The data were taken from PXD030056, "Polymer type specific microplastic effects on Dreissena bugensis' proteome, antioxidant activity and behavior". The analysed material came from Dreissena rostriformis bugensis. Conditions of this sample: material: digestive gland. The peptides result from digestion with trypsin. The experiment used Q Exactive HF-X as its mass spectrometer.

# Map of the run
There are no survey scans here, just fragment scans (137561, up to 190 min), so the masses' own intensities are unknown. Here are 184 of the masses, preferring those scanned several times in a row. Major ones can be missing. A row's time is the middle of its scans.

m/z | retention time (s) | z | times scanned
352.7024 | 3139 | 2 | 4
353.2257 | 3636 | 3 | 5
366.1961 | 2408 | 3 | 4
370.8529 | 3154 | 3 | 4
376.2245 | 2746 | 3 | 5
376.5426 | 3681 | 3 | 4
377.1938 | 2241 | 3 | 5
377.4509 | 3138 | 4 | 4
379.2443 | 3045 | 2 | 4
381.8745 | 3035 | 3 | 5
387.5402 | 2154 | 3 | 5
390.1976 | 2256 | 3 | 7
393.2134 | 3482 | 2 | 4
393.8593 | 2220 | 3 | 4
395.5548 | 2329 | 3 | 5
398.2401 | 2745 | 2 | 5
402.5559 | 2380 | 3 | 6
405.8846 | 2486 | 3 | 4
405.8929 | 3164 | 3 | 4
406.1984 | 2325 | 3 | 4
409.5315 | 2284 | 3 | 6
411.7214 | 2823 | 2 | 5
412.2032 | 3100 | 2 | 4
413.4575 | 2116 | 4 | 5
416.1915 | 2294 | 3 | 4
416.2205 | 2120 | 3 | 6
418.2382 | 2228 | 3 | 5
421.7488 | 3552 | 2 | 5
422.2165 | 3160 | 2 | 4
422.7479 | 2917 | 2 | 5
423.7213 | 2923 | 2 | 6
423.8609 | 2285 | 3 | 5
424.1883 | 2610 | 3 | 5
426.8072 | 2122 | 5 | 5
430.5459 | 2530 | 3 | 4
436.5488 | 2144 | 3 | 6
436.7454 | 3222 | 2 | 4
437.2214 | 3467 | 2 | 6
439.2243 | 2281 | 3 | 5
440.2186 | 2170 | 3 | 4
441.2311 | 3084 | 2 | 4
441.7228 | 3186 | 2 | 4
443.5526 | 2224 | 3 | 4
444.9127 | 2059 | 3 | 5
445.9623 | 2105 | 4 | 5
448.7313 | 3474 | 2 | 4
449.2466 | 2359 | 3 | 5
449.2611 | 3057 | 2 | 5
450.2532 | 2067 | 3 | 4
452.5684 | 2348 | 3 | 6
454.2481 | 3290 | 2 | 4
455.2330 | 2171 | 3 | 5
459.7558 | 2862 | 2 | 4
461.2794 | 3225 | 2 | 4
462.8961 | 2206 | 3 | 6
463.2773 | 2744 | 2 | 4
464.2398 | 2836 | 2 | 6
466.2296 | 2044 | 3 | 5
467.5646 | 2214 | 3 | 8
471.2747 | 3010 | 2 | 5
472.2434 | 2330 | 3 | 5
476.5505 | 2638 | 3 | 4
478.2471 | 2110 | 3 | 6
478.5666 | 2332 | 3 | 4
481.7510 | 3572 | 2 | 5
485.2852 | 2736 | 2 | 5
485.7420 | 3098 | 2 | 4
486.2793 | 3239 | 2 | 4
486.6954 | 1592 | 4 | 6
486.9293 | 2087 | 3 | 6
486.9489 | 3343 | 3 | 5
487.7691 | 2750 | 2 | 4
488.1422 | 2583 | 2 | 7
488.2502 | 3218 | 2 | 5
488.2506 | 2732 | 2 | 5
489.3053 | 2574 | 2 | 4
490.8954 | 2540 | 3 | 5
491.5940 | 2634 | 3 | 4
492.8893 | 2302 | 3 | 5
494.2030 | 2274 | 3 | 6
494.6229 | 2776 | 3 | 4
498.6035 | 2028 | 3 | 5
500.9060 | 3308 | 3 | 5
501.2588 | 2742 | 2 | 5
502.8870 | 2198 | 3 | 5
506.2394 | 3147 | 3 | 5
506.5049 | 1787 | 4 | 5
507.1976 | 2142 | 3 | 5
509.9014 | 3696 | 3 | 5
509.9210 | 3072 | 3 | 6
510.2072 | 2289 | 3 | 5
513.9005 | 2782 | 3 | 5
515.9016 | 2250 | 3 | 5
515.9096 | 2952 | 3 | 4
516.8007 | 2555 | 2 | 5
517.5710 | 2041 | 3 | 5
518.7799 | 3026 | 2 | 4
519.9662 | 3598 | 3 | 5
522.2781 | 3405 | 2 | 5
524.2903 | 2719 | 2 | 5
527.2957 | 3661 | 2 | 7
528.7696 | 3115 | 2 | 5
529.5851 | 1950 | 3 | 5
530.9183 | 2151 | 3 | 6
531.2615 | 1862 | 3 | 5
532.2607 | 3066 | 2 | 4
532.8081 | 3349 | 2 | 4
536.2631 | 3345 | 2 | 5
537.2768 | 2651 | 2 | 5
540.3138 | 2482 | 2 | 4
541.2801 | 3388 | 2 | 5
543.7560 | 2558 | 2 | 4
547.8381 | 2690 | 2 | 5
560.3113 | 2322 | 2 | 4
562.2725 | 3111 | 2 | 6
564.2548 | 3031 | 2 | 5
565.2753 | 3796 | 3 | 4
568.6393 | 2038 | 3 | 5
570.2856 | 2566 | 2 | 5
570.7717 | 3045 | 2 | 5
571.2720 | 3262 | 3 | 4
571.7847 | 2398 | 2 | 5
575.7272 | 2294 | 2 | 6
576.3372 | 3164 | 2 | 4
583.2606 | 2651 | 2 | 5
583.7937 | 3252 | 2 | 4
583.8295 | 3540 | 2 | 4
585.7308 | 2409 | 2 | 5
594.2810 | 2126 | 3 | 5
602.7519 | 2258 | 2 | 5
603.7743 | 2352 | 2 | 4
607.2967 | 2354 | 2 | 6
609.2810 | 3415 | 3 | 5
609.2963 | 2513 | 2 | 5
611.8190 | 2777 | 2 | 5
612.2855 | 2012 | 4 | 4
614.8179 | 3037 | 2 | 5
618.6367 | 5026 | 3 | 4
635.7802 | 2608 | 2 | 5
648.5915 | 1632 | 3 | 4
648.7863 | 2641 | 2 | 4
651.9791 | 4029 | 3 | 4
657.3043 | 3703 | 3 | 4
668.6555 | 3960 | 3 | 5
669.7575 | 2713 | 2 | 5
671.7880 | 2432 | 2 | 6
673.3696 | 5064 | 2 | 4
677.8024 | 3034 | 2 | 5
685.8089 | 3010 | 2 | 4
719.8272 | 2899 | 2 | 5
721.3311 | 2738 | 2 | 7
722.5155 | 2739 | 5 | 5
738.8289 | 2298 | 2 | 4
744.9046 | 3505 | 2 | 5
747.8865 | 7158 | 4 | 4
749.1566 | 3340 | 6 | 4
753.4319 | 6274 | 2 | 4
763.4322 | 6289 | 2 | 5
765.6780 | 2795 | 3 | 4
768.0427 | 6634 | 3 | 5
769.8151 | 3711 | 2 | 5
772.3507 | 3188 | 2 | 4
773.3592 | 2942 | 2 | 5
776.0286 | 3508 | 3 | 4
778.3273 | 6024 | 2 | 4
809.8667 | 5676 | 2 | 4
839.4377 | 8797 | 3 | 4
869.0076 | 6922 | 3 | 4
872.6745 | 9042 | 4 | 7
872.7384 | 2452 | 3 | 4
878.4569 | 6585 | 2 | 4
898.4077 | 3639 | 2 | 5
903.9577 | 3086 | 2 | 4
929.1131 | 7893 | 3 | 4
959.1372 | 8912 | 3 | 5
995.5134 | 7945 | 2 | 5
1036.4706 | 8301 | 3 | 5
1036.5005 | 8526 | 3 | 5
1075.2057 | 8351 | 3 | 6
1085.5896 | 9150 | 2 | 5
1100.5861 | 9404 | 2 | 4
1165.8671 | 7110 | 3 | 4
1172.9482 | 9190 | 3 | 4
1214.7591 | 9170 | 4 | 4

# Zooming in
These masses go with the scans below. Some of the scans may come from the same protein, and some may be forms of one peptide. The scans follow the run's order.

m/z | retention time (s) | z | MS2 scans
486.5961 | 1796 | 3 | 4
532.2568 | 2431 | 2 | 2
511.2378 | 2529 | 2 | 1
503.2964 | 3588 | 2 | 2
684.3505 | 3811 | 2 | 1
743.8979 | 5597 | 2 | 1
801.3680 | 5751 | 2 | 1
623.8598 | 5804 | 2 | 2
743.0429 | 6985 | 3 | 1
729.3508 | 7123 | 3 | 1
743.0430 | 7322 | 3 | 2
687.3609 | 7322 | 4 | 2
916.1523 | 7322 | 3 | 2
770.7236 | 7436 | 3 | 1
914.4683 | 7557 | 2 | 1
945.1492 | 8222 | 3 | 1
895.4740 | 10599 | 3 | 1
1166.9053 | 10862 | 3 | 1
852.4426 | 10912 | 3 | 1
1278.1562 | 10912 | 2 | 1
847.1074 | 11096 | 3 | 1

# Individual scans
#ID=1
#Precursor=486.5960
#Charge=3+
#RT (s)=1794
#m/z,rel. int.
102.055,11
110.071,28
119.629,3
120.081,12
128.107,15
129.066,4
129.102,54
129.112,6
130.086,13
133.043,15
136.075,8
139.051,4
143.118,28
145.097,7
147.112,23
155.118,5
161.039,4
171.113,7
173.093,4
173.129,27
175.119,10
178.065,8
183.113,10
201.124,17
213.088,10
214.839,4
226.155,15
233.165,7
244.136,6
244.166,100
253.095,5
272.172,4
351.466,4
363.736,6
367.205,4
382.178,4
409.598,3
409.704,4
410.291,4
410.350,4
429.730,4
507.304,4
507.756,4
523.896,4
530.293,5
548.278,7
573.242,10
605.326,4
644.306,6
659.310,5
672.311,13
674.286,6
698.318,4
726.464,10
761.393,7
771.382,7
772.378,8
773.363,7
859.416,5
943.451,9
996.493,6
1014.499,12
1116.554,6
Fragment ions: none made
Best hit: unassigned

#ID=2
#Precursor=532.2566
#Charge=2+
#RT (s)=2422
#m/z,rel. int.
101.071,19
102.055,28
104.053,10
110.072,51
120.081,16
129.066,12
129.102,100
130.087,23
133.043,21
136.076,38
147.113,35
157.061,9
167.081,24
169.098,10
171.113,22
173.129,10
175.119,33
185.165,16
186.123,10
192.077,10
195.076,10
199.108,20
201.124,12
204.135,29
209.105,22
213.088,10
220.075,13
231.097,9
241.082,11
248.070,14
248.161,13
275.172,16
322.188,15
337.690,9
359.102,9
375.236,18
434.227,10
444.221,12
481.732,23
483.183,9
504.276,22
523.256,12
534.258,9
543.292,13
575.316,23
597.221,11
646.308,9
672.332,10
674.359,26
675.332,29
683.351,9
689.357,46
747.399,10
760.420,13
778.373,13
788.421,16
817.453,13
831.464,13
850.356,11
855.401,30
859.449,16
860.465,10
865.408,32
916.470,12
Fragment ions:
147.11 → y1 +K
434.23 → y4 +SAE
778.37 → y7 +GTW
865.41 → y8 +S
481.73 → y9 2+ +P
199.11 → b2 +TP
129.10 → y1-H2O
130.09 → y1-NH3
171.11 → a2
523.26 → parent-H2O 2+
102.06 → imm(E)
Best hit: TPSGTWSAEK (confident)
Source protein: a variant or close relative of Methanethiol oxidase (DPMN_140321, A0A9D4GA85, Dreissena polymorpha)

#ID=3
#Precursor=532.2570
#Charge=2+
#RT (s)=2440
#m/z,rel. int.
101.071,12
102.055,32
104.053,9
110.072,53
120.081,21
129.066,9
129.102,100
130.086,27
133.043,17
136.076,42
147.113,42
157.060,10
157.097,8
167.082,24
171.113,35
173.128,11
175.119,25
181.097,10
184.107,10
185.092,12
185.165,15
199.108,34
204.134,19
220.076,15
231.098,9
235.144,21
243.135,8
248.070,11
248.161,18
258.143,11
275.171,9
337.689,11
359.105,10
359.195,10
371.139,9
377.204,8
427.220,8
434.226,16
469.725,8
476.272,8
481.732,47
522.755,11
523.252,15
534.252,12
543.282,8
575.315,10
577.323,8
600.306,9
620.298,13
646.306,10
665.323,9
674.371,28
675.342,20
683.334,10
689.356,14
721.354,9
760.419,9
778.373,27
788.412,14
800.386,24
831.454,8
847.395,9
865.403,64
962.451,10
The same precursor as scan 2 and at about the same time. Recurring here: that scan's b2, y1, y4, y7, y8 and y9 2+.
Fragment ions:
147.11 → y1 +K
434.23 → y4 +SAE
620.30 → y5 +W
721.35 → y6 +T
778.37 → y7 +G
865.40 → y8 +S
962.45 → y9 +P
481.73 → y9 2+
199.11 → b2 +TP
129.10 → y1-H2O
130.09 → y1-NH3
847.40 → y8-H2O
181.10 → b2-H2O
171.11 → a2
258.14 → a3
523.25 → parent-H2O 2+
102.06 → imm(E)
Best hit: TPSGTWSAEK (confident)
Source protein: a variant or close relative of Methanethiol oxidase (DPMN_140321, A0A9D4GA85, Dreissena polymorpha)

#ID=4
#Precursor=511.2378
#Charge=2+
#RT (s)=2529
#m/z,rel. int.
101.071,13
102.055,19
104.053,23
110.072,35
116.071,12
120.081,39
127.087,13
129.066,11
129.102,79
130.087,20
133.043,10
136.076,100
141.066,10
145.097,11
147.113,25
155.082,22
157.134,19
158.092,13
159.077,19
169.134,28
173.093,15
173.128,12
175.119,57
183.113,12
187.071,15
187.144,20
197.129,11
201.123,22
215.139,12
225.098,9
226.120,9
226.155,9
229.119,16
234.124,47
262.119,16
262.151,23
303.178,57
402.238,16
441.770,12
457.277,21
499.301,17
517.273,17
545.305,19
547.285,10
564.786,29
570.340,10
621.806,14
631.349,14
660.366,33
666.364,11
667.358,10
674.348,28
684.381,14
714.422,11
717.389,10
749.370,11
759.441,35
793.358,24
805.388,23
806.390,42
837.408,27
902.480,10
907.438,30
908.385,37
Fragment ions:
175.12 → y1 +R
303.18 → y2 +Q
793.36 → y6
908.39 → y7 +D
229.12 → b2 +ID
158.09 → y1-NH3
201.12 → a2
101.07 → imm(Q)
120.08 → imm(F)
Best hit: IDNNFDQR (tentative)
Source protein: Dynein heavy chain (DPMN_092971, A0A9D4L4Y1, Dreissena polymorpha), if the peptide is right

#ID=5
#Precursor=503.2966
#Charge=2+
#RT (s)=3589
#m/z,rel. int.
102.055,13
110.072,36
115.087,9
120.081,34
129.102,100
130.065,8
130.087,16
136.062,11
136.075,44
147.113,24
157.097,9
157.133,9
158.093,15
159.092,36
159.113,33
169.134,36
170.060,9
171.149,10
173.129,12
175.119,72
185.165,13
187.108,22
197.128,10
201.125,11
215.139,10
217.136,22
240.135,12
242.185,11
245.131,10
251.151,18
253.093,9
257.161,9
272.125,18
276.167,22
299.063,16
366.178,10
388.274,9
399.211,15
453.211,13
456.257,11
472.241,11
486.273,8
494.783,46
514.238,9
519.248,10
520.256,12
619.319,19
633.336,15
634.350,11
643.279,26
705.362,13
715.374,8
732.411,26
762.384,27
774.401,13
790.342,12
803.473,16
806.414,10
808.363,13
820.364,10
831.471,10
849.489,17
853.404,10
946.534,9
Fragment ions:
175.12 → y1 +R
849.49 → y7
456.26 → b4
619.32 → b5 +Y
732.41 → b6 +L
831.47 → b7 +V
158.09 → y1-NH3
257.16 → y2-NH3
715.37 → b6-NH3
803.47 → a7
494.78 → parent-NH3 2+
102.06 → imm(E)
136.08 → imm(Y)
Best hit: RGLEYLVR (confident)
Source protein: Chromo domain-containing protein (DPMN_174104, A0A9D4IIA1, Dreissena polymorpha)

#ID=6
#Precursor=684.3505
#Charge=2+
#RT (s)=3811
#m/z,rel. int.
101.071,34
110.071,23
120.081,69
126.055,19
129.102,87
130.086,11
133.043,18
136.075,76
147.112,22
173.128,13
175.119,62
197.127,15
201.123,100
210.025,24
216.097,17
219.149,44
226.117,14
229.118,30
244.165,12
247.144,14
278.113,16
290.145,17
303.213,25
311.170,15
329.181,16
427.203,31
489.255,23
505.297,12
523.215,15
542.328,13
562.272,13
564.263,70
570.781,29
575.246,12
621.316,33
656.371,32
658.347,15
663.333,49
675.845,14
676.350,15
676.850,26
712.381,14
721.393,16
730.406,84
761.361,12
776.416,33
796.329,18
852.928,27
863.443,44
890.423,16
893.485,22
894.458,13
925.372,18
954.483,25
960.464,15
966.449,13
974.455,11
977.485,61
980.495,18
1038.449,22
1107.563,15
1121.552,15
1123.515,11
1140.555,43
Fragment ions:
147.11 → y1 +K
505.30 → y5
730.41 → y7 +PQ
1121.55 → y10 +NNY
247.14 → b2 +FV
129.10 → y1-H2O
130.09 → y1-NH3
219.15 → a2
675.85 → parent-NH3 2+
101.07 → imm(Q)
120.08 → imm(F)
136.08 → imm(Y)
676.35 → parent-NH3 2+ isotope
Best hit: FVNNYPQGTSLK (fairly confident)
Source protein: Poly [ADP-ribose] polymerase (DPMN_105697, A0A9D4QI13, Dreissena polymorpha)

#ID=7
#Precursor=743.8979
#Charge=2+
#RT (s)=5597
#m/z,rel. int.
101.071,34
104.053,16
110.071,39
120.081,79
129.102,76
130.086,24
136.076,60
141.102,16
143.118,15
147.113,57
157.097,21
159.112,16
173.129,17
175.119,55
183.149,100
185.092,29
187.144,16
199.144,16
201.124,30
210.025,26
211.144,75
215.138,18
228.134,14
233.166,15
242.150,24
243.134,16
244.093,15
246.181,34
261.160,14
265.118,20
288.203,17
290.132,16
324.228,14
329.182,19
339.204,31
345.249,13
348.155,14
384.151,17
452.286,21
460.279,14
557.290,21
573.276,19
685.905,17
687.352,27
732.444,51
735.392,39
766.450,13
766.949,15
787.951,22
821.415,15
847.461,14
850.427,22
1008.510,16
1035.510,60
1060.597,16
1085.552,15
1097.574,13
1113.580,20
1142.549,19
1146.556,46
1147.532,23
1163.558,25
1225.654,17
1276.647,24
Fragment ions:
147.11 → y1 +K
246.18 → y2 +V
345.25 → y3 +V
460.28 → y4 +D
735.39 → y6 +FQ
850.43 → y7 +D
1035.51 → y9 +GQ
1163.56 → y10 +Q
1276.65 → y11 +I
687.35 → y12 2+ +P
211.14 → b2 +LP
324.23 → b3 +I
452.29 → b4 +Q
1142.55 → b10
129.10 → y1-H2O
130.09 → y1-NH3
1146.56 → y10-NH3
573.28 → y10-H2O 2+
183.15 → a2
199.14 → int VV
242.15 → int IQ
244.09 → int QD
339.20 → int PIQ
101.07 → imm(Q)
120.08 → imm(F)
Best hit: LPIQGQDFQDVVK (confident)
Source protein: Poly [ADP-ribose] polymerase (DPMN_105697, A0A9D4QI13, Dreissena polymorpha)

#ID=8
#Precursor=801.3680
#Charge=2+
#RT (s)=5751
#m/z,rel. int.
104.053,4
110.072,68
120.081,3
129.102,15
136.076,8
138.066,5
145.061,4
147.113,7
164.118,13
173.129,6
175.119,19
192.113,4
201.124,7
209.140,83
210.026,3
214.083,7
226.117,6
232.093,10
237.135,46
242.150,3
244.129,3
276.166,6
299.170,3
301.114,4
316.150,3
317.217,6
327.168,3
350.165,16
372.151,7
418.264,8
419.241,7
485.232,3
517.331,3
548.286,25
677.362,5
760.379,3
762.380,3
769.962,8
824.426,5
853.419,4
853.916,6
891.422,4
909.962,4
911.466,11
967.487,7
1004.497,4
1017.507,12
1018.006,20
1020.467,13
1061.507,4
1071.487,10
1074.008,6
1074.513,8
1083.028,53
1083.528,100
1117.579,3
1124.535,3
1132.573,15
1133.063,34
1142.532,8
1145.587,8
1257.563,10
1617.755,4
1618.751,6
Fragment ions:
147.11 → y1 +K
317.22 → y3 +GL
418.26 → y4 +T
517.33 → y5 +V
677.36 → y6 +C(+57.02)
824.43 → y7 +F
911.47 → y8 +S
1071.49 → y9 +C(+57.02)
1142.53 → y10 +A
1257.56 → y11 +D
145.06 → b2 +SG
232.09 → b3 +S
129.10 → y1-H2O
1124.54 → y10-H2O
214.08 → b3-H2O
327.17 → b4-H2O
120.08 → imm(F)
Best hit: SGSLDAC(+57.02)SFC(+57.02)VTGLK (fairly confident)
Source protein: Dynein heavy chain (DPMN_092971, A0A9D4L4Y1, Dreissena polymorpha)

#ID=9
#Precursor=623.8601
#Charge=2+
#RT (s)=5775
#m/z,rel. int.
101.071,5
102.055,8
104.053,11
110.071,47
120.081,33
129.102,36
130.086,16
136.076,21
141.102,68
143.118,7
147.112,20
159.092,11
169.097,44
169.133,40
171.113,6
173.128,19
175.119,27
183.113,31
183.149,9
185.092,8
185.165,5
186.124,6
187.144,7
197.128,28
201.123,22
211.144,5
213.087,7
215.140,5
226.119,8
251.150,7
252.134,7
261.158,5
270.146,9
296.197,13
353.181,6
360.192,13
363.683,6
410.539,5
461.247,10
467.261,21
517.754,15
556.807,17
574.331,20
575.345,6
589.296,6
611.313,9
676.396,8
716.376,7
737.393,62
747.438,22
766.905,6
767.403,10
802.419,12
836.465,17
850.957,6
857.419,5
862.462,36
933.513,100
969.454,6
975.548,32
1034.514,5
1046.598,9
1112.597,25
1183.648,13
Fragment ions:
175.12 → y1 +R
461.25 → y4 +NAT
574.33 → y5 +L
737.39 → y6 +Y
836.47 → y7 +V
933.51 → y8 +P
467.26 → y8 2+
1046.60 → y9 +L
201.12 → b2 +VT
360.19 → y6-H2O 2+
183.11 → b2-H2O
296.20 → b3-H2O
173.13 → a2
136.08 → imm(Y)
Best hit: VTLPVYLNATR (confident)
Source protein: Dynein heavy chain (DPMN_092971, A0A9D4L4Y1, Dreissena polymorpha)

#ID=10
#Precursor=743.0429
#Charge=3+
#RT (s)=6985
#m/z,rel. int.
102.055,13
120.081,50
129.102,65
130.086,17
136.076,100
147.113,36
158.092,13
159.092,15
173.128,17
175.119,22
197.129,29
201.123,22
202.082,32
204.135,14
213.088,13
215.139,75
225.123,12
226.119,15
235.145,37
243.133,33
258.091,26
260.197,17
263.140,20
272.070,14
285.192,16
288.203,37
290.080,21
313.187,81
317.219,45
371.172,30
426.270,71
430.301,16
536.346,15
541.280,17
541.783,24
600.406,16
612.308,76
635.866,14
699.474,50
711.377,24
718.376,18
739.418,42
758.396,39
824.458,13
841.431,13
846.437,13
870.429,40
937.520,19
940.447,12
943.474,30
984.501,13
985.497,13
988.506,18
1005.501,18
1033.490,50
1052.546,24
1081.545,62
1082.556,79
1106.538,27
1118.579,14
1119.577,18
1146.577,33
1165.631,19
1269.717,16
Fragment ions:
175.12 → y1 +R
612.31 → y5
711.38 → y6 +V
824.46 → y7 +I
984.50 → y8 +C(+57.02)
1081.55 → y9 +P
541.28 → y9 2+
870.43 → b8
1033.49 → b9 +Y
1146.58 → b10 +I
158.09 → y1-NH3
841.43 → y14-NH3 2+
1005.50 → a9
1118.58 → a10
371.17 → int IPC(+57.02)
102.06 → imm(E)
136.08 → imm(Y)
985.50 → y8 isotope
1082.56 → y9 isotope
1119.58 → a10 isotope
Best hit: N(+0.98)GAREEIVYIPC(+57.02)IVPPQDR (tentative)
Source protein: Methanethiol oxidase (DPMN_140321, A0A9D4GA85, Dreissena polymorpha), if the peptide is right

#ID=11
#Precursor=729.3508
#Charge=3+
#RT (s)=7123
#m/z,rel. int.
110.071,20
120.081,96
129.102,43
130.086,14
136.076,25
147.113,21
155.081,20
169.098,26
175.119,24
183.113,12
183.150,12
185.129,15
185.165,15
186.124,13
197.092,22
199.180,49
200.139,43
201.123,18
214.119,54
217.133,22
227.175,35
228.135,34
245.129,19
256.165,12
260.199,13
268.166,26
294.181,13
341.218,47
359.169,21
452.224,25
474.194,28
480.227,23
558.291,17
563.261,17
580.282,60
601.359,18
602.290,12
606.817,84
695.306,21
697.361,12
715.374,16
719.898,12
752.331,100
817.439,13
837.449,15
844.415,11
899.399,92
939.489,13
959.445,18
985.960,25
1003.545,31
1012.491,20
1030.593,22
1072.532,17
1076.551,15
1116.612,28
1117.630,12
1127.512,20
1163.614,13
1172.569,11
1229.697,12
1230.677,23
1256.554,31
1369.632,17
Fragment ions:
175.12 → y1 +R
452.22 → y4 +GGY
580.28 → y5 +Q
695.31 → y6 +D
752.33 → y7 +G
899.40 → y8 +F
1012.49 → y9 +I
1127.51 → y10 +D
1256.55 → y11 +E
1369.63 → y12 +I
985.96 → y17 2+
214.12 → b2 +VN
1172.57 → b10
563.26 → y5-NH3
197.09 → b2-NH3
186.12 → a2
359.17 → int NPF
602.29 → int PFNDK
715.37 → int PFNDKI
120.08 → imm(F)
136.08 → imm(Y)
Best hit: VNPFNDKIEDIFGDQGGYR selected as M+2 (confident)
Source protein: Acyloxyacyl hydrolase (DPMN_178561, A0A9D4ILB4, Dreissena polymorpha)

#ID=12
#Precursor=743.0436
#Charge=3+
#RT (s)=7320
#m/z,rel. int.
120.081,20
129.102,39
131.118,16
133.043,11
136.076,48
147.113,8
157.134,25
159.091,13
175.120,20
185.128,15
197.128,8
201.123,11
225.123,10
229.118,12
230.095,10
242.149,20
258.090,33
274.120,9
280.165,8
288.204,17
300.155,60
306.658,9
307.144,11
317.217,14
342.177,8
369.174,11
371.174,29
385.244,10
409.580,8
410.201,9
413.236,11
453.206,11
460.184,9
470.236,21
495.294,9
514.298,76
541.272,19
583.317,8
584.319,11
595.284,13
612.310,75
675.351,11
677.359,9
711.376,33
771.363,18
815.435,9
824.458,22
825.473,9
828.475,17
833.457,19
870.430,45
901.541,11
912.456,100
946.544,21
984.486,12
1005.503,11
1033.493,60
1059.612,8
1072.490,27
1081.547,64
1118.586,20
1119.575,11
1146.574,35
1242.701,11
Fragment ions:
175.12 → y1 +R
612.31 → y5
306.66 → y5 2+
711.38 → y6 +V
824.46 → y7 +I
984.49 → y8 +C(+57.02)
1081.55 → y9 +P
541.27 → y9 2+
771.36 → b7
870.43 → b8 +V
1033.49 → b9 +Y
1146.57 → b10 +I
595.28 → y5-NH3
1005.50 → a9
1118.59 → a10
371.17 → int IPC(+57.02)
133.04 → imm(C(cam))
136.08 → imm(Y)
Best hit: N(+0.98)GAREEIVYIPC(+57.02)IVPPQDR (fairly confident)
Source protein: Methanethiol oxidase (DPMN_140321, A0A9D4GA85, Dreissena polymorpha)

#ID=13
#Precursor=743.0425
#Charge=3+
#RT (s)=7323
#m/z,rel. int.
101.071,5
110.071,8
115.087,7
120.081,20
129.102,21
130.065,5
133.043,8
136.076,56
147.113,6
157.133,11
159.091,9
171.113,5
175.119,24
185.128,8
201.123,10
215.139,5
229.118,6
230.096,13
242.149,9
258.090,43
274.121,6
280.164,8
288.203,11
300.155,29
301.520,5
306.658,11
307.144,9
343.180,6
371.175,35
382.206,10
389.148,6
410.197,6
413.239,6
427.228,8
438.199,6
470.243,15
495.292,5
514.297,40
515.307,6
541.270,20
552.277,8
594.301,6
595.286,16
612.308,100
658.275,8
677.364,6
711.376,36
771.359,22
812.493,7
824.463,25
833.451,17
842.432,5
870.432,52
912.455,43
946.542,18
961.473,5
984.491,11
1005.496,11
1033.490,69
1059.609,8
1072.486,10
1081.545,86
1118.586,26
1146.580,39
The same precursor as scan 12 and at about the same time. The peaks in common include scan 12's y1, y5, y5 2+, y6, y7, y8, y9 and y9 2+.
Fragment ions:
175.12 → y1 +R
612.31 → y5
306.66 → y5 2+
711.38 → y6 +V
824.46 → y7 +I
984.49 → y8 +C(+57.02)
1081.55 → y9 +P
541.27 → y9 2+
658.28 → b6
771.36 → b7 +I
870.43 → b8 +V
1033.49 → b9 +Y
1146.58 → b10 +I
594.30 → y5-H2O
595.29 → y5-NH3
842.43 → a8
1005.50 → a9
1118.59 → a10
230.10 → int PC(+57.02)-CO
258.09 → int PC(+57.02)
274.12 → int C(+57.02)I
371.18 → int IPC(+57.02)
438.20 → int PPQD
470.24 → int PC(+57.02)IV
101.07 → imm(Q)
133.04 → imm(C(cam))
136.08 → imm(Y)
Best hit: N(+0.98)GAREEIVYIPC(+57.02)IVPPQDR (fairly confident)
Source protein: Methanethiol oxidase (DPMN_140321, A0A9D4GA85, Dreissena polymorpha)

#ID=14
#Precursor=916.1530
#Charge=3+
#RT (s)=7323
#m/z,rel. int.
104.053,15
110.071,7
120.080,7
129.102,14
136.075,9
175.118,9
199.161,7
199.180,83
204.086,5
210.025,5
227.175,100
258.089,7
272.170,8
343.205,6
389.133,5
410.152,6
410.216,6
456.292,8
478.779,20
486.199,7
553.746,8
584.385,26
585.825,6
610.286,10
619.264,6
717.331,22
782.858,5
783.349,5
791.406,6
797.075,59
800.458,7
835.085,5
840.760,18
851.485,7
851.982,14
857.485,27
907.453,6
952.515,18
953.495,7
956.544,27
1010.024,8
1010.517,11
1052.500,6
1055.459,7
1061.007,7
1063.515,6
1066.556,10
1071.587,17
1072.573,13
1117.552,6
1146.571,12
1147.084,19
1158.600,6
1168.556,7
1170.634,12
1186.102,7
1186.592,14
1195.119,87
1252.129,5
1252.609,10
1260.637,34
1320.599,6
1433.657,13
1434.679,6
Fragment ions:
175.12 → y1 +R
272.17 → y2 +P
343.21 → y3 +A
456.29 → y4 +L
584.39 → y5 +K
800.46 → y7 +TD
857.49 → y8 +G
956.54 → y9 +V
478.78 → y9 2+
1071.59 → y10 +D
1170.63 → y11 +V
585.83 → y11 2+
851.49 → y15 2+
952.52 → y17 2+ +SD
1010.02 → y18 2+ +D
1066.56 → y19 2+ +L
1146.57 → y20 2+ +C(+57.02)
1195.12 → y21 2+ +P
797.08 → y21 3+
1260.64 → y22 2+ +M
840.76 → y22 3+
227.18 → b2 +LI
1186.10 → y21-H2O 2+
1186.59 → y21-NH3 2+
1252.13 → y22-NH3 2+
199.18 → a2
258.09 → int PC(+57.02)
389.13 → int MPC(+57.02)
486.20 → int PC(+57.02)LD
104.05 → imm(M)
136.08 → imm(Y)
851.98 → y15 2+ isotope
1010.52 → y18 2+ isotope
Best hit: LIMPC(+57.02)LDSDRIYVVDVGTDKLAPR (fairly confident)
Source protein: Methanethiol oxidase (DPMN_140321, A0A9D4GA85, Dreissena polymorpha)

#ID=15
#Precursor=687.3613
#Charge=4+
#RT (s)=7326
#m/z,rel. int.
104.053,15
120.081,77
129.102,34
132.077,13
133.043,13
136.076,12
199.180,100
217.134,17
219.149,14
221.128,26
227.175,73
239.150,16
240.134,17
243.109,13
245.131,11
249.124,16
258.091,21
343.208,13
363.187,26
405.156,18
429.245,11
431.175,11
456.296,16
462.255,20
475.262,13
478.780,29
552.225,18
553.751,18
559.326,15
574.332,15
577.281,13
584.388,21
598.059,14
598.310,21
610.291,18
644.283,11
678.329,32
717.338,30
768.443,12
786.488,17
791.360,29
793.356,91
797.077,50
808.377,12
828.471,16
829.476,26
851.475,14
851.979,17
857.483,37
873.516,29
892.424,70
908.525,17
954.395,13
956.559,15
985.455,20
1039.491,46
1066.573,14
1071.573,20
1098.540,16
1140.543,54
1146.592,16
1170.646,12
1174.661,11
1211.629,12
Same neutral mass as scan 14, in a different charge state and at about the same time. Shared peaks include scan 14's y8, y9, y9 2+, y10, y11, y19 2+, y20 2+ and y21 3+.
Fragment ions:
343.21 → y3 +APR
456.30 → y4 +L
584.39 → y5 +K
857.48 → y8 +GTD
429.25 → y8 2+
956.56 → y9 +V
478.78 → y9 2+
1071.57 → y10 +D
1170.65 → y11 +V
1066.57 → y19 2+
1146.59 → y20 2+ +C(+57.02)
797.08 → y21 3+ +P
598.06 → y21 4+
227.18 → b2 +LI
199.18 → a2
431.18 → int LDSD
104.05 → imm(M)
133.04 → imm(C(cam))
136.08 → imm(Y)
598.31 → y21 4+ isotope
Best hit: LIMPC(+57.02)LDSDRIYVVDVGTDKLAPR (confident)
Source protein: Methanethiol oxidase (DPMN_140321, A0A9D4GA85, Dreissena polymorpha)

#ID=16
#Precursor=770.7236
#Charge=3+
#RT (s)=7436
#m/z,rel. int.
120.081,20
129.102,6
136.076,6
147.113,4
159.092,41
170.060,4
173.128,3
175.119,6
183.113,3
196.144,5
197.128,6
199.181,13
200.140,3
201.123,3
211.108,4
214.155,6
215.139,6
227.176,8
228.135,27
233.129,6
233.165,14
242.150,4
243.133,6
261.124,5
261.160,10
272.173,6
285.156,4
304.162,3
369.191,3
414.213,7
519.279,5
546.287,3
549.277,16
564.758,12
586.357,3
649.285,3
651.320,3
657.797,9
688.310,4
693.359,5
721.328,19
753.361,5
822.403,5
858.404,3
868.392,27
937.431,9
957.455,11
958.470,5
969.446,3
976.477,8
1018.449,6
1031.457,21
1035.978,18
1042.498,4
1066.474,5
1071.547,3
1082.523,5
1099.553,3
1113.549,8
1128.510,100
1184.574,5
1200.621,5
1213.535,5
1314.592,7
Fragment ions:
147.11 → y1 +K
519.28 → y5
976.48 → y17 2+
651.32 → y17 3+
227.18 → b2 +LI
129.10 → y1-H2O
546.29 → y10-NH3 2+
199.18 → a2
136.08 → imm(Y)
Best hit: LIMPC(+57.02)LDSDRIYVVDVGTDK selected as M+1 (tentative)
Source protein: Methanethiol oxidase (DPMN_140321, A0A9D4GA85, Dreissena polymorpha), if the peptide is right

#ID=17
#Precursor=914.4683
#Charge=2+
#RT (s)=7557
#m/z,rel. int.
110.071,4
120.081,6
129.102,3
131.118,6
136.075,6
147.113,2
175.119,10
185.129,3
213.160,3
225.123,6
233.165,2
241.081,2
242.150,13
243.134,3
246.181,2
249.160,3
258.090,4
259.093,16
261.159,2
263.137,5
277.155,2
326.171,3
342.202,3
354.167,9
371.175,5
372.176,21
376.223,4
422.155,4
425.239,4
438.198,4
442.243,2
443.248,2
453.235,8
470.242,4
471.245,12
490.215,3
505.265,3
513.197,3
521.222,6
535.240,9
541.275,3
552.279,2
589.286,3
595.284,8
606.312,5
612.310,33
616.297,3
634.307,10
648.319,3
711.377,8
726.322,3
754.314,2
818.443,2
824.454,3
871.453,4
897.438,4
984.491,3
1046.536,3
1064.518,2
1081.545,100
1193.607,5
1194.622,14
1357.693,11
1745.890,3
Against scan 13, the neutral mass is about 399.18 Da lighter. Recurring here: that scan's y1, y5, y6, y7, y8, y9 and y9 2+. Moved by the same mass: scan 13's b6 to 259.09 (b2 here), b7 to 372.18 (b3 here), b8 to 471.25 (b4 here), b9 to 634.31 (b5 here).
Fragment ions:
175.12 → y1 +R
612.31 → y5
711.38 → y6 +V
824.45 → y7 +I
984.49 → y8 +C(+57.02)
1081.55 → y9 +P
541.28 → y9 2+
1194.62 → y10 +I
1357.69 → y11 +Y
259.09 → b2 +EE
372.18 → b3 +I
471.25 → b4 +V
634.31 → b5 +Y
595.28 → y5-NH3
1064.52 → y9-NH3
241.08 → b2-H2O
354.17 → b3-H2O
453.24 → b4-H2O
616.30 → b5-H2O
443.25 → a4
606.31 → a5
213.16 → int IV
225.12 → int EI-H2O
243.13 → int EI
249.16 → int YI-CO
258.09 → int PC(+57.02)
263.14 → int VY
277.16 → int YI
342.20 → int EIV
371.18 → int IPC(+57.02)
376.22 → int IVY
438.20 → int PPQD
470.24 → int PC(+57.02)IV
505.27 → int EIVY
136.08 → imm(Y)
Best hit: EEIVYIPC(+57.02)IVPPQDR (confident)
Source protein: Methanethiol oxidase (DPMN_140321, A0A9D4GA85, Dreissena polymorpha)

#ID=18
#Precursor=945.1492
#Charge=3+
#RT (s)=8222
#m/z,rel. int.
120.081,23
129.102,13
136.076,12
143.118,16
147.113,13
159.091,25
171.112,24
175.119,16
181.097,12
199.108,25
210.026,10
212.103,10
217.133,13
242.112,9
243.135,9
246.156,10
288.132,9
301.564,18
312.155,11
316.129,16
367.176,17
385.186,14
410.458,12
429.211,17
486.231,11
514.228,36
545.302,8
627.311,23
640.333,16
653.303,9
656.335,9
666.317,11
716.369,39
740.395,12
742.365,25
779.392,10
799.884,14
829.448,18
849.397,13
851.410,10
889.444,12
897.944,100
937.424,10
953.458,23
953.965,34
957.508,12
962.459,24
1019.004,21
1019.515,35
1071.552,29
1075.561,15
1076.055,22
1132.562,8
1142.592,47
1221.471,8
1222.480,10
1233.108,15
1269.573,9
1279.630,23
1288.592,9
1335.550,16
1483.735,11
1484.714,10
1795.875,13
Fragment ions:
175.12 → y1 +R
246.16 → y2 +A
545.30 → y5 +AEV
716.37 → y7 +GN
829.45 → y8 +I
957.51 → y9 +Q
1071.55 → y10 +N
1142.59 → y11 +A
1279.63 → y12 +H
640.33 → y12 2+
1483.74 → y14 +GF
742.37 → y14 2+
799.88 → y15 2+ +D
897.94 → y17 2+ +PV
962.46 → y18 2+ +E
1019.00 → y19 2+ +L
1075.56 → y20 2+ +L
1233.11 → y22 2+ +WQ(+0.98)
171.11 → b2 +GL
953.46 → y18-H2O 2+
953.97 → y18-NH3 2+
666.32 → b6-H2O
143.12 → a2
181.10 → int PT-H2O
199.11 → int PT
243.14 → int Q(+0.98)L
288.13 → int TW
312.16 → int PVD
316.13 → int WQ(+0.98)
367.18 → int PTW-H2O
385.19 → int PTW
429.21 → int WQ(+0.98)L
514.23 → int PTWQ(+0.98)
627.31 → int PTWQ(+0.98)L
653.30 → int PVDGFH
740.40 → int PTWQ(+0.98)LL
120.08 → imm(F)
159.09 → imm(W)
1019.52 → y19 2+ isotope
1076.06 → y20 2+ isotope
Best hit: GLPTWQ(+0.98)LLEPVDGFHANQIGNAEVAR (leaning) or GLPTWQLLEPVDGFHANQIGNAEVAR selected as M+1 (doubtful)
A deamidated peptide is hard to tell from a heavier isotope of the unmodified one.
Source protein: Acyloxyacyl hydrolase (DPMN_178561, A0A9D4ILB4, Dreissena polymorpha)

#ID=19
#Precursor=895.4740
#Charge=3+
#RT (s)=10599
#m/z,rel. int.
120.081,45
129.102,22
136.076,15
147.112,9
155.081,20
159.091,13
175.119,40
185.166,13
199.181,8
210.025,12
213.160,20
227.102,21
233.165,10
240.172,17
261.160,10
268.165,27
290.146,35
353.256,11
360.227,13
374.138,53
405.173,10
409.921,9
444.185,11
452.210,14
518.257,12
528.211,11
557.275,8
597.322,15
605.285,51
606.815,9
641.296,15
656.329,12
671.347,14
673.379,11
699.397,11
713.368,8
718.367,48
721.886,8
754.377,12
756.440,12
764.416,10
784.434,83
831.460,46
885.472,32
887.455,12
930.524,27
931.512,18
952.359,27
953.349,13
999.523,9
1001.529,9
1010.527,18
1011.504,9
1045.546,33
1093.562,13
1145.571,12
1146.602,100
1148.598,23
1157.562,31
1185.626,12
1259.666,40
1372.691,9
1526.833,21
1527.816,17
Fragment ions:
175.12 → y1 +R
290.15 → y2 +D
405.17 → y3 +D
518.26 → y4 +L
605.29 → y5 +S
718.37 → y6 +L
831.46 → y7 +I
930.52 → y8 +V
1045.55 → y9 +D
1146.60 → y10 +T
1259.67 → y11 +I
1526.83 → y14 +PGL
671.35 → b6
784.43 → b7 +L
1010.53 → b9 +PE
1157.56 → b10 +M(+15.99)
656.33 → b12 2+ +PG
1093.56 → b10-CH4SO
756.44 → a7
155.08 → int PG
185.17 → int VI-CO
213.16 → int VI
227.10 → int PE
268.17 → int PGL
374.14 → int PEM(+15.99)
444.19 → int EGWA
528.21 → int PEM(+15.99)PG
597.32 → int PGLITD
641.30 → int PEM(+15.99)PGL
159.09 → imm(W)
Best hit: KVEGWALPEM(+15.99)PGLITDVILSLDDR selected as M+1 (confident)
Source protein: a variant or close relative of Methanethiol oxidase (DPMN_140321, A0A9D4GA85, Dreissena polymorpha)

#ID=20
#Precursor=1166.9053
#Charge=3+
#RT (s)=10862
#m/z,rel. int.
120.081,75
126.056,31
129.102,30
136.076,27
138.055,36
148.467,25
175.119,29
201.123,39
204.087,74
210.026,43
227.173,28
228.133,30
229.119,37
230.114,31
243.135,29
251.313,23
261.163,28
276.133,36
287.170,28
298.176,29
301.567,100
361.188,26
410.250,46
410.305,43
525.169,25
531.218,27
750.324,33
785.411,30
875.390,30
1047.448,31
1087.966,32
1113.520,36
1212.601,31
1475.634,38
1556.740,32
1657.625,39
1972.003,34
Fragment ions: none made
Best hit: unidentified

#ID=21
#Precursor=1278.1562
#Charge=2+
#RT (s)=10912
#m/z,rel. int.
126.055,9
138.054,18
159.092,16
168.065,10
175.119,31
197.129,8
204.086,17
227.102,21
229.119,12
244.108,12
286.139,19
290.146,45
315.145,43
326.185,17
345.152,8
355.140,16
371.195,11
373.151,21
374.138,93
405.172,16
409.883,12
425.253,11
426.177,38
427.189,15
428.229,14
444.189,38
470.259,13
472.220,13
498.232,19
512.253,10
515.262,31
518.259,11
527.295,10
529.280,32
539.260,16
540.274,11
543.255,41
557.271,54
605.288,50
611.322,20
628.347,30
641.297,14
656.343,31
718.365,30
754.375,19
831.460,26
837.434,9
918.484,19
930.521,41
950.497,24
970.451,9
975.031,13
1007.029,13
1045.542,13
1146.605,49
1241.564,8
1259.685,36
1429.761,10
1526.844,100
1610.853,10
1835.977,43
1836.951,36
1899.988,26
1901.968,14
Fragment ions:
175.12 → y1 +R
290.15 → y2 +D
405.17 → y3 +D
518.26 → y4 +L
605.29 → y5 +S
718.37 → y6 +L
831.46 → y7 +I
930.52 → y8 +V
1045.54 → y9 +D
1146.61 → y10 +T
1259.69 → y11 +I
1429.76 → y13 +GL
1526.84 → y14 +P
837.43 → y15 2+ +M(+15.99)
1899.99 → y17 +PE
950.50 → y17 2+
1007.03 → y18 2+ +L
229.12 → b2 +VE
286.14 → b3 +G
472.22 → b4 +W
543.26 → b5 +A
656.34 → b6 +L
1835.98 → y17-CH4SO
975.03 → y18-CH4SO 2+
515.26 → a5
628.35 → a6
227.10 → int PE
244.11 → int GW
315.15 → int GWA
355.14 → int EGW-H2O
373.15 → int EGW
374.14 → int PEM(+15.99)
428.23 → int GWAL
444.19 → int EGWA
641.30 → int PEM(+15.99)PGL
159.09 → imm(W)
Best hit: VEGWALPEM(+15.99)PGLITDVILSLDDR (confident)
Source protein: a variant or close relative of Methanethiol oxidase (DPMN_140321, A0A9D4GA85, Dreissena polymorpha)

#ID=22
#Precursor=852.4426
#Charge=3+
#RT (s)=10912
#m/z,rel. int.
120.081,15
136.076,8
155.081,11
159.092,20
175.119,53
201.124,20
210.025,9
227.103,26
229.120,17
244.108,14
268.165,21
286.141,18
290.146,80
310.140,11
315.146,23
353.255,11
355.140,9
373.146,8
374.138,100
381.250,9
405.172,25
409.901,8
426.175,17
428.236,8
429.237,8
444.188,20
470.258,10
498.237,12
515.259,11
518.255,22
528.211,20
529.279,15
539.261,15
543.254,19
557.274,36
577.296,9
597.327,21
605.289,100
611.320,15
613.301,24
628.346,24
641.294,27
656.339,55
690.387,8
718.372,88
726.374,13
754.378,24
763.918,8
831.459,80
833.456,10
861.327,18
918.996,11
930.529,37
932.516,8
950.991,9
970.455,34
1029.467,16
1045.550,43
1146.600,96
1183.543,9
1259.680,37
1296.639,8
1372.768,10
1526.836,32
The same neutral mass as scan 21, at another charge and at about the same time. Shared peaks include that scan's y5, y6, y7, y8, y9, y10, y11 and y14.
Fragment ions:
175.12 → y1 +R
290.15 → y2 +D
405.17 → y3 +D
518.26 → y4 +L
605.29 → y5 +S
718.37 → y6 +L
831.46 → y7 +I
930.53 → y8 +V
1045.55 → y9 +D
1146.60 → y10 +T
1259.68 → y11 +I
1372.77 → y12 +L
1526.84 → y14 +PG
763.92 → y14 2+
229.12 → b2 +VE
286.14 → b3 +G
543.25 → b5 +WA
656.34 → b6 +L
1029.47 → b9 +PEM(+15.99)
1183.54 → b11 +PG
1296.64 → b12 +L
201.12 → a2
515.26 → a5
628.35 → a6
155.08 → int PG
227.10 → int PE
244.11 → int GW
268.17 → int PGL
315.15 → int GWA
374.14 → int PEM(+15.99)
381.25 → int PGLI
429.24 → int ITDV
444.19 → int EGWA
528.21 → int PEM(+15.99)PG
597.33 → int PGLITD
641.29 → int PEM(+15.99)PGL
159.09 → imm(W)
Best hit: VEGWALPEM(+15.99)PGLITDVILSLDDR (confident)
Source protein: a variant or close relative of Methanethiol oxidase (DPMN_140321, A0A9D4GA85, Dreissena polymorpha)

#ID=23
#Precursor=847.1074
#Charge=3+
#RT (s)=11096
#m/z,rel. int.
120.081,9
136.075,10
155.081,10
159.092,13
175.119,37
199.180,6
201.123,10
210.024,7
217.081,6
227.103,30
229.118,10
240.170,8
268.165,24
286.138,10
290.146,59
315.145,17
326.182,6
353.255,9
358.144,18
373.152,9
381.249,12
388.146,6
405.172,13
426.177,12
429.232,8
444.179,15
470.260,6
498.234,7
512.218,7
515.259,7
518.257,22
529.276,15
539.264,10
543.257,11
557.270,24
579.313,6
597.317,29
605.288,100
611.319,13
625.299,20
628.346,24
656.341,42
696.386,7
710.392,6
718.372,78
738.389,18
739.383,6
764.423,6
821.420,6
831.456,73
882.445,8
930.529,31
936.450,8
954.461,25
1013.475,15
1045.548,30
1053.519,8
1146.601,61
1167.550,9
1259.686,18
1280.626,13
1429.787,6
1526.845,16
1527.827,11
Relative to scan 21, the neutral mass is about 16.00 Da lighter. Recurring here: that scan's y6, y7, y8, y9, y10, y11, y13 and y14.
Fragment ions:
175.12 → y1 +R
290.15 → y2 +D
405.17 → y3 +D
518.26 → y4 +L
605.29 → y5 +S
718.37 → y6 +L
831.46 → y7 +I
930.53 → y8 +V
1045.55 → y9 +D
1146.60 → y10 +T
1259.69 → y11 +I
1429.79 → y13 +GL
1526.85 → y14 +P
229.12 → b2 +VE
286.14 → b3 +G
543.26 → b5 +WA
656.34 → b6 +L
1013.48 → b9 +PEM
1167.55 → b11 +PG
1280.63 → b12 +L
388.15 → y3-NH3
201.12 → a2
515.26 → a5
628.35 → a6
155.08 → int PG
217.08 → int TD
227.10 → int PE
268.17 → int PGL
315.15 → int GWA
358.14 → int PEM
373.15 → int EGW
381.25 → int PGLI
429.23 → int ITDV
512.22 → int PEMPG
625.30 → int PEMPGL
159.09 → imm(W)
Best hit: VEGWALPEMPGLITDVILSLDDR (confident)
Source protein: a variant or close relative of Methanethiol oxidase (DPMN_140321, A0A9D4GA85, Dreissena polymorpha)

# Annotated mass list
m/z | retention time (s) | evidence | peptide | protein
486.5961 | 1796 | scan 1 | not assigned | -
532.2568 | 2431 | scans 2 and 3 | TPSGTWSAEK | a variant or close relative of Methanethiol oxidase (A0A9D4GA85)
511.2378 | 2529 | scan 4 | IDNNFDQR (uncertain) | Dynein heavy chain (A0A9D4L4Y1), if the peptide is right
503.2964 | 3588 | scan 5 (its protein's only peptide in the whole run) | RGLEYLVR | Chromo domain-containing protein (A0A9D4IIA1) (rests on one peptide)
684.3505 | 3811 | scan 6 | FVNNYPQGTSLK | Poly [ADP-ribose] polymerase (A0A9D4QI13)
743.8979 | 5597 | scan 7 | LPIQGQDFQDVVK | Poly [ADP-ribose] polymerase (A0A9D4QI13)
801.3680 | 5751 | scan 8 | SGSLDAC(+57.02)SFC(+57.02)VTGLK | Dynein heavy chain (A0A9D4L4Y1)
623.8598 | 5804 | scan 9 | VTLPVYLNATR | Dynein heavy chain (A0A9D4L4Y1)
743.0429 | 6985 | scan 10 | N(+0.98)GAREEIVYIPC(+57.02)IVPPQDR (only a guess) | Methanethiol oxidase (A0A9D4GA85), if the peptide is right
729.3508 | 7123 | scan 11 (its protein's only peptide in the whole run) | VNPFNDKIEDIFGDQGGYR selected as M+2 | Acyloxyacyl hydrolase (A0A9D4ILB4) (rests on one peptide)
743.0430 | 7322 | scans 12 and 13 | N(+0.98)GAREEIVYIPC(+57.02)IVPPQDR | Methanethiol oxidase (A0A9D4GA85)
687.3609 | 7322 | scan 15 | LIMPC(+57.02)LDSDRIYVVDVGTDKLAPR | Methanethiol oxidase (A0A9D4GA85)
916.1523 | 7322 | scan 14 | LIMPC(+57.02)LDSDRIYVVDVGTDKLAPR | Methanethiol oxidase (A0A9D4GA85)
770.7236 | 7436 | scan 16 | LIMPC(+57.02)LDSDRIYVVDVGTDK selected as M+1 (uncertain) | Methanethiol oxidase (A0A9D4GA85), if the peptide is right
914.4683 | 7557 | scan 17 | EEIVYIPC(+57.02)IVPPQDR | Methanethiol oxidase (A0A9D4GA85)
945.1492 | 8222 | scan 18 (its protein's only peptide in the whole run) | GLPTWQ(+0.98)LLEPVDGFHANQIGNAEVAR (uncertain) | Acyloxyacyl hydrolase (A0A9D4ILB4) (rests on one peptide)
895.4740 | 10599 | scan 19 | KVEGWALPEM(+15.99)PGLITDVILSLDDR selected as M+1 | a variant or close relative of Methanethiol oxidase (A0A9D4GA85)
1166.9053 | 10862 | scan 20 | not assigned | -
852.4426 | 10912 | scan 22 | VEGWALPEM(+15.99)PGLITDVILSLDDR | a variant or close relative of Methanethiol oxidase (A0A9D4GA85)
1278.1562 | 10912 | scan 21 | VEGWALPEM(+15.99)PGLITDVILSLDDR | a variant or close relative of Methanethiol oxidase (A0A9D4GA85)
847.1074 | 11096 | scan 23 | VEGWALPEMPGLITDVILSLDDR | a variant or close relative of Methanethiol oxidase (A0A9D4GA85)

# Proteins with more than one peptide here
- Scans 2, 3, 12, 13, 14, 15, 17, 19, 21, 22 and 23: 6 peptides of Methanethiol oxidase (DPMN_140321, A0A9D4GA85, Dreissena polymorpha) or of its close relatives. Scans 10 and 16 may belong here too.
- Scans 6 and 7: 2 peptides of Poly [ADP-ribose] polymerase (DPMN_105697, A0A9D4QI13, Dreissena polymorpha). These scans cover residues 426-437 and 549-561 of its 791 residues.
- Scans 8 and 9: 2 peptides of Dynein heavy chain (DPMN_092971, A0A9D4L4Y1, Dreissena polymorpha). These scans cover residues 334-348 and 390-400 of its 435 residues. Scan 4 may belong here too.
- Scans 11 and 18: 2 peptides of Acyloxyacyl hydrolase (DPMN_178561, A0A9D4ILB4, Dreissena polymorpha). These scans cover residues 215-240 and 257-275 of its 275 residues.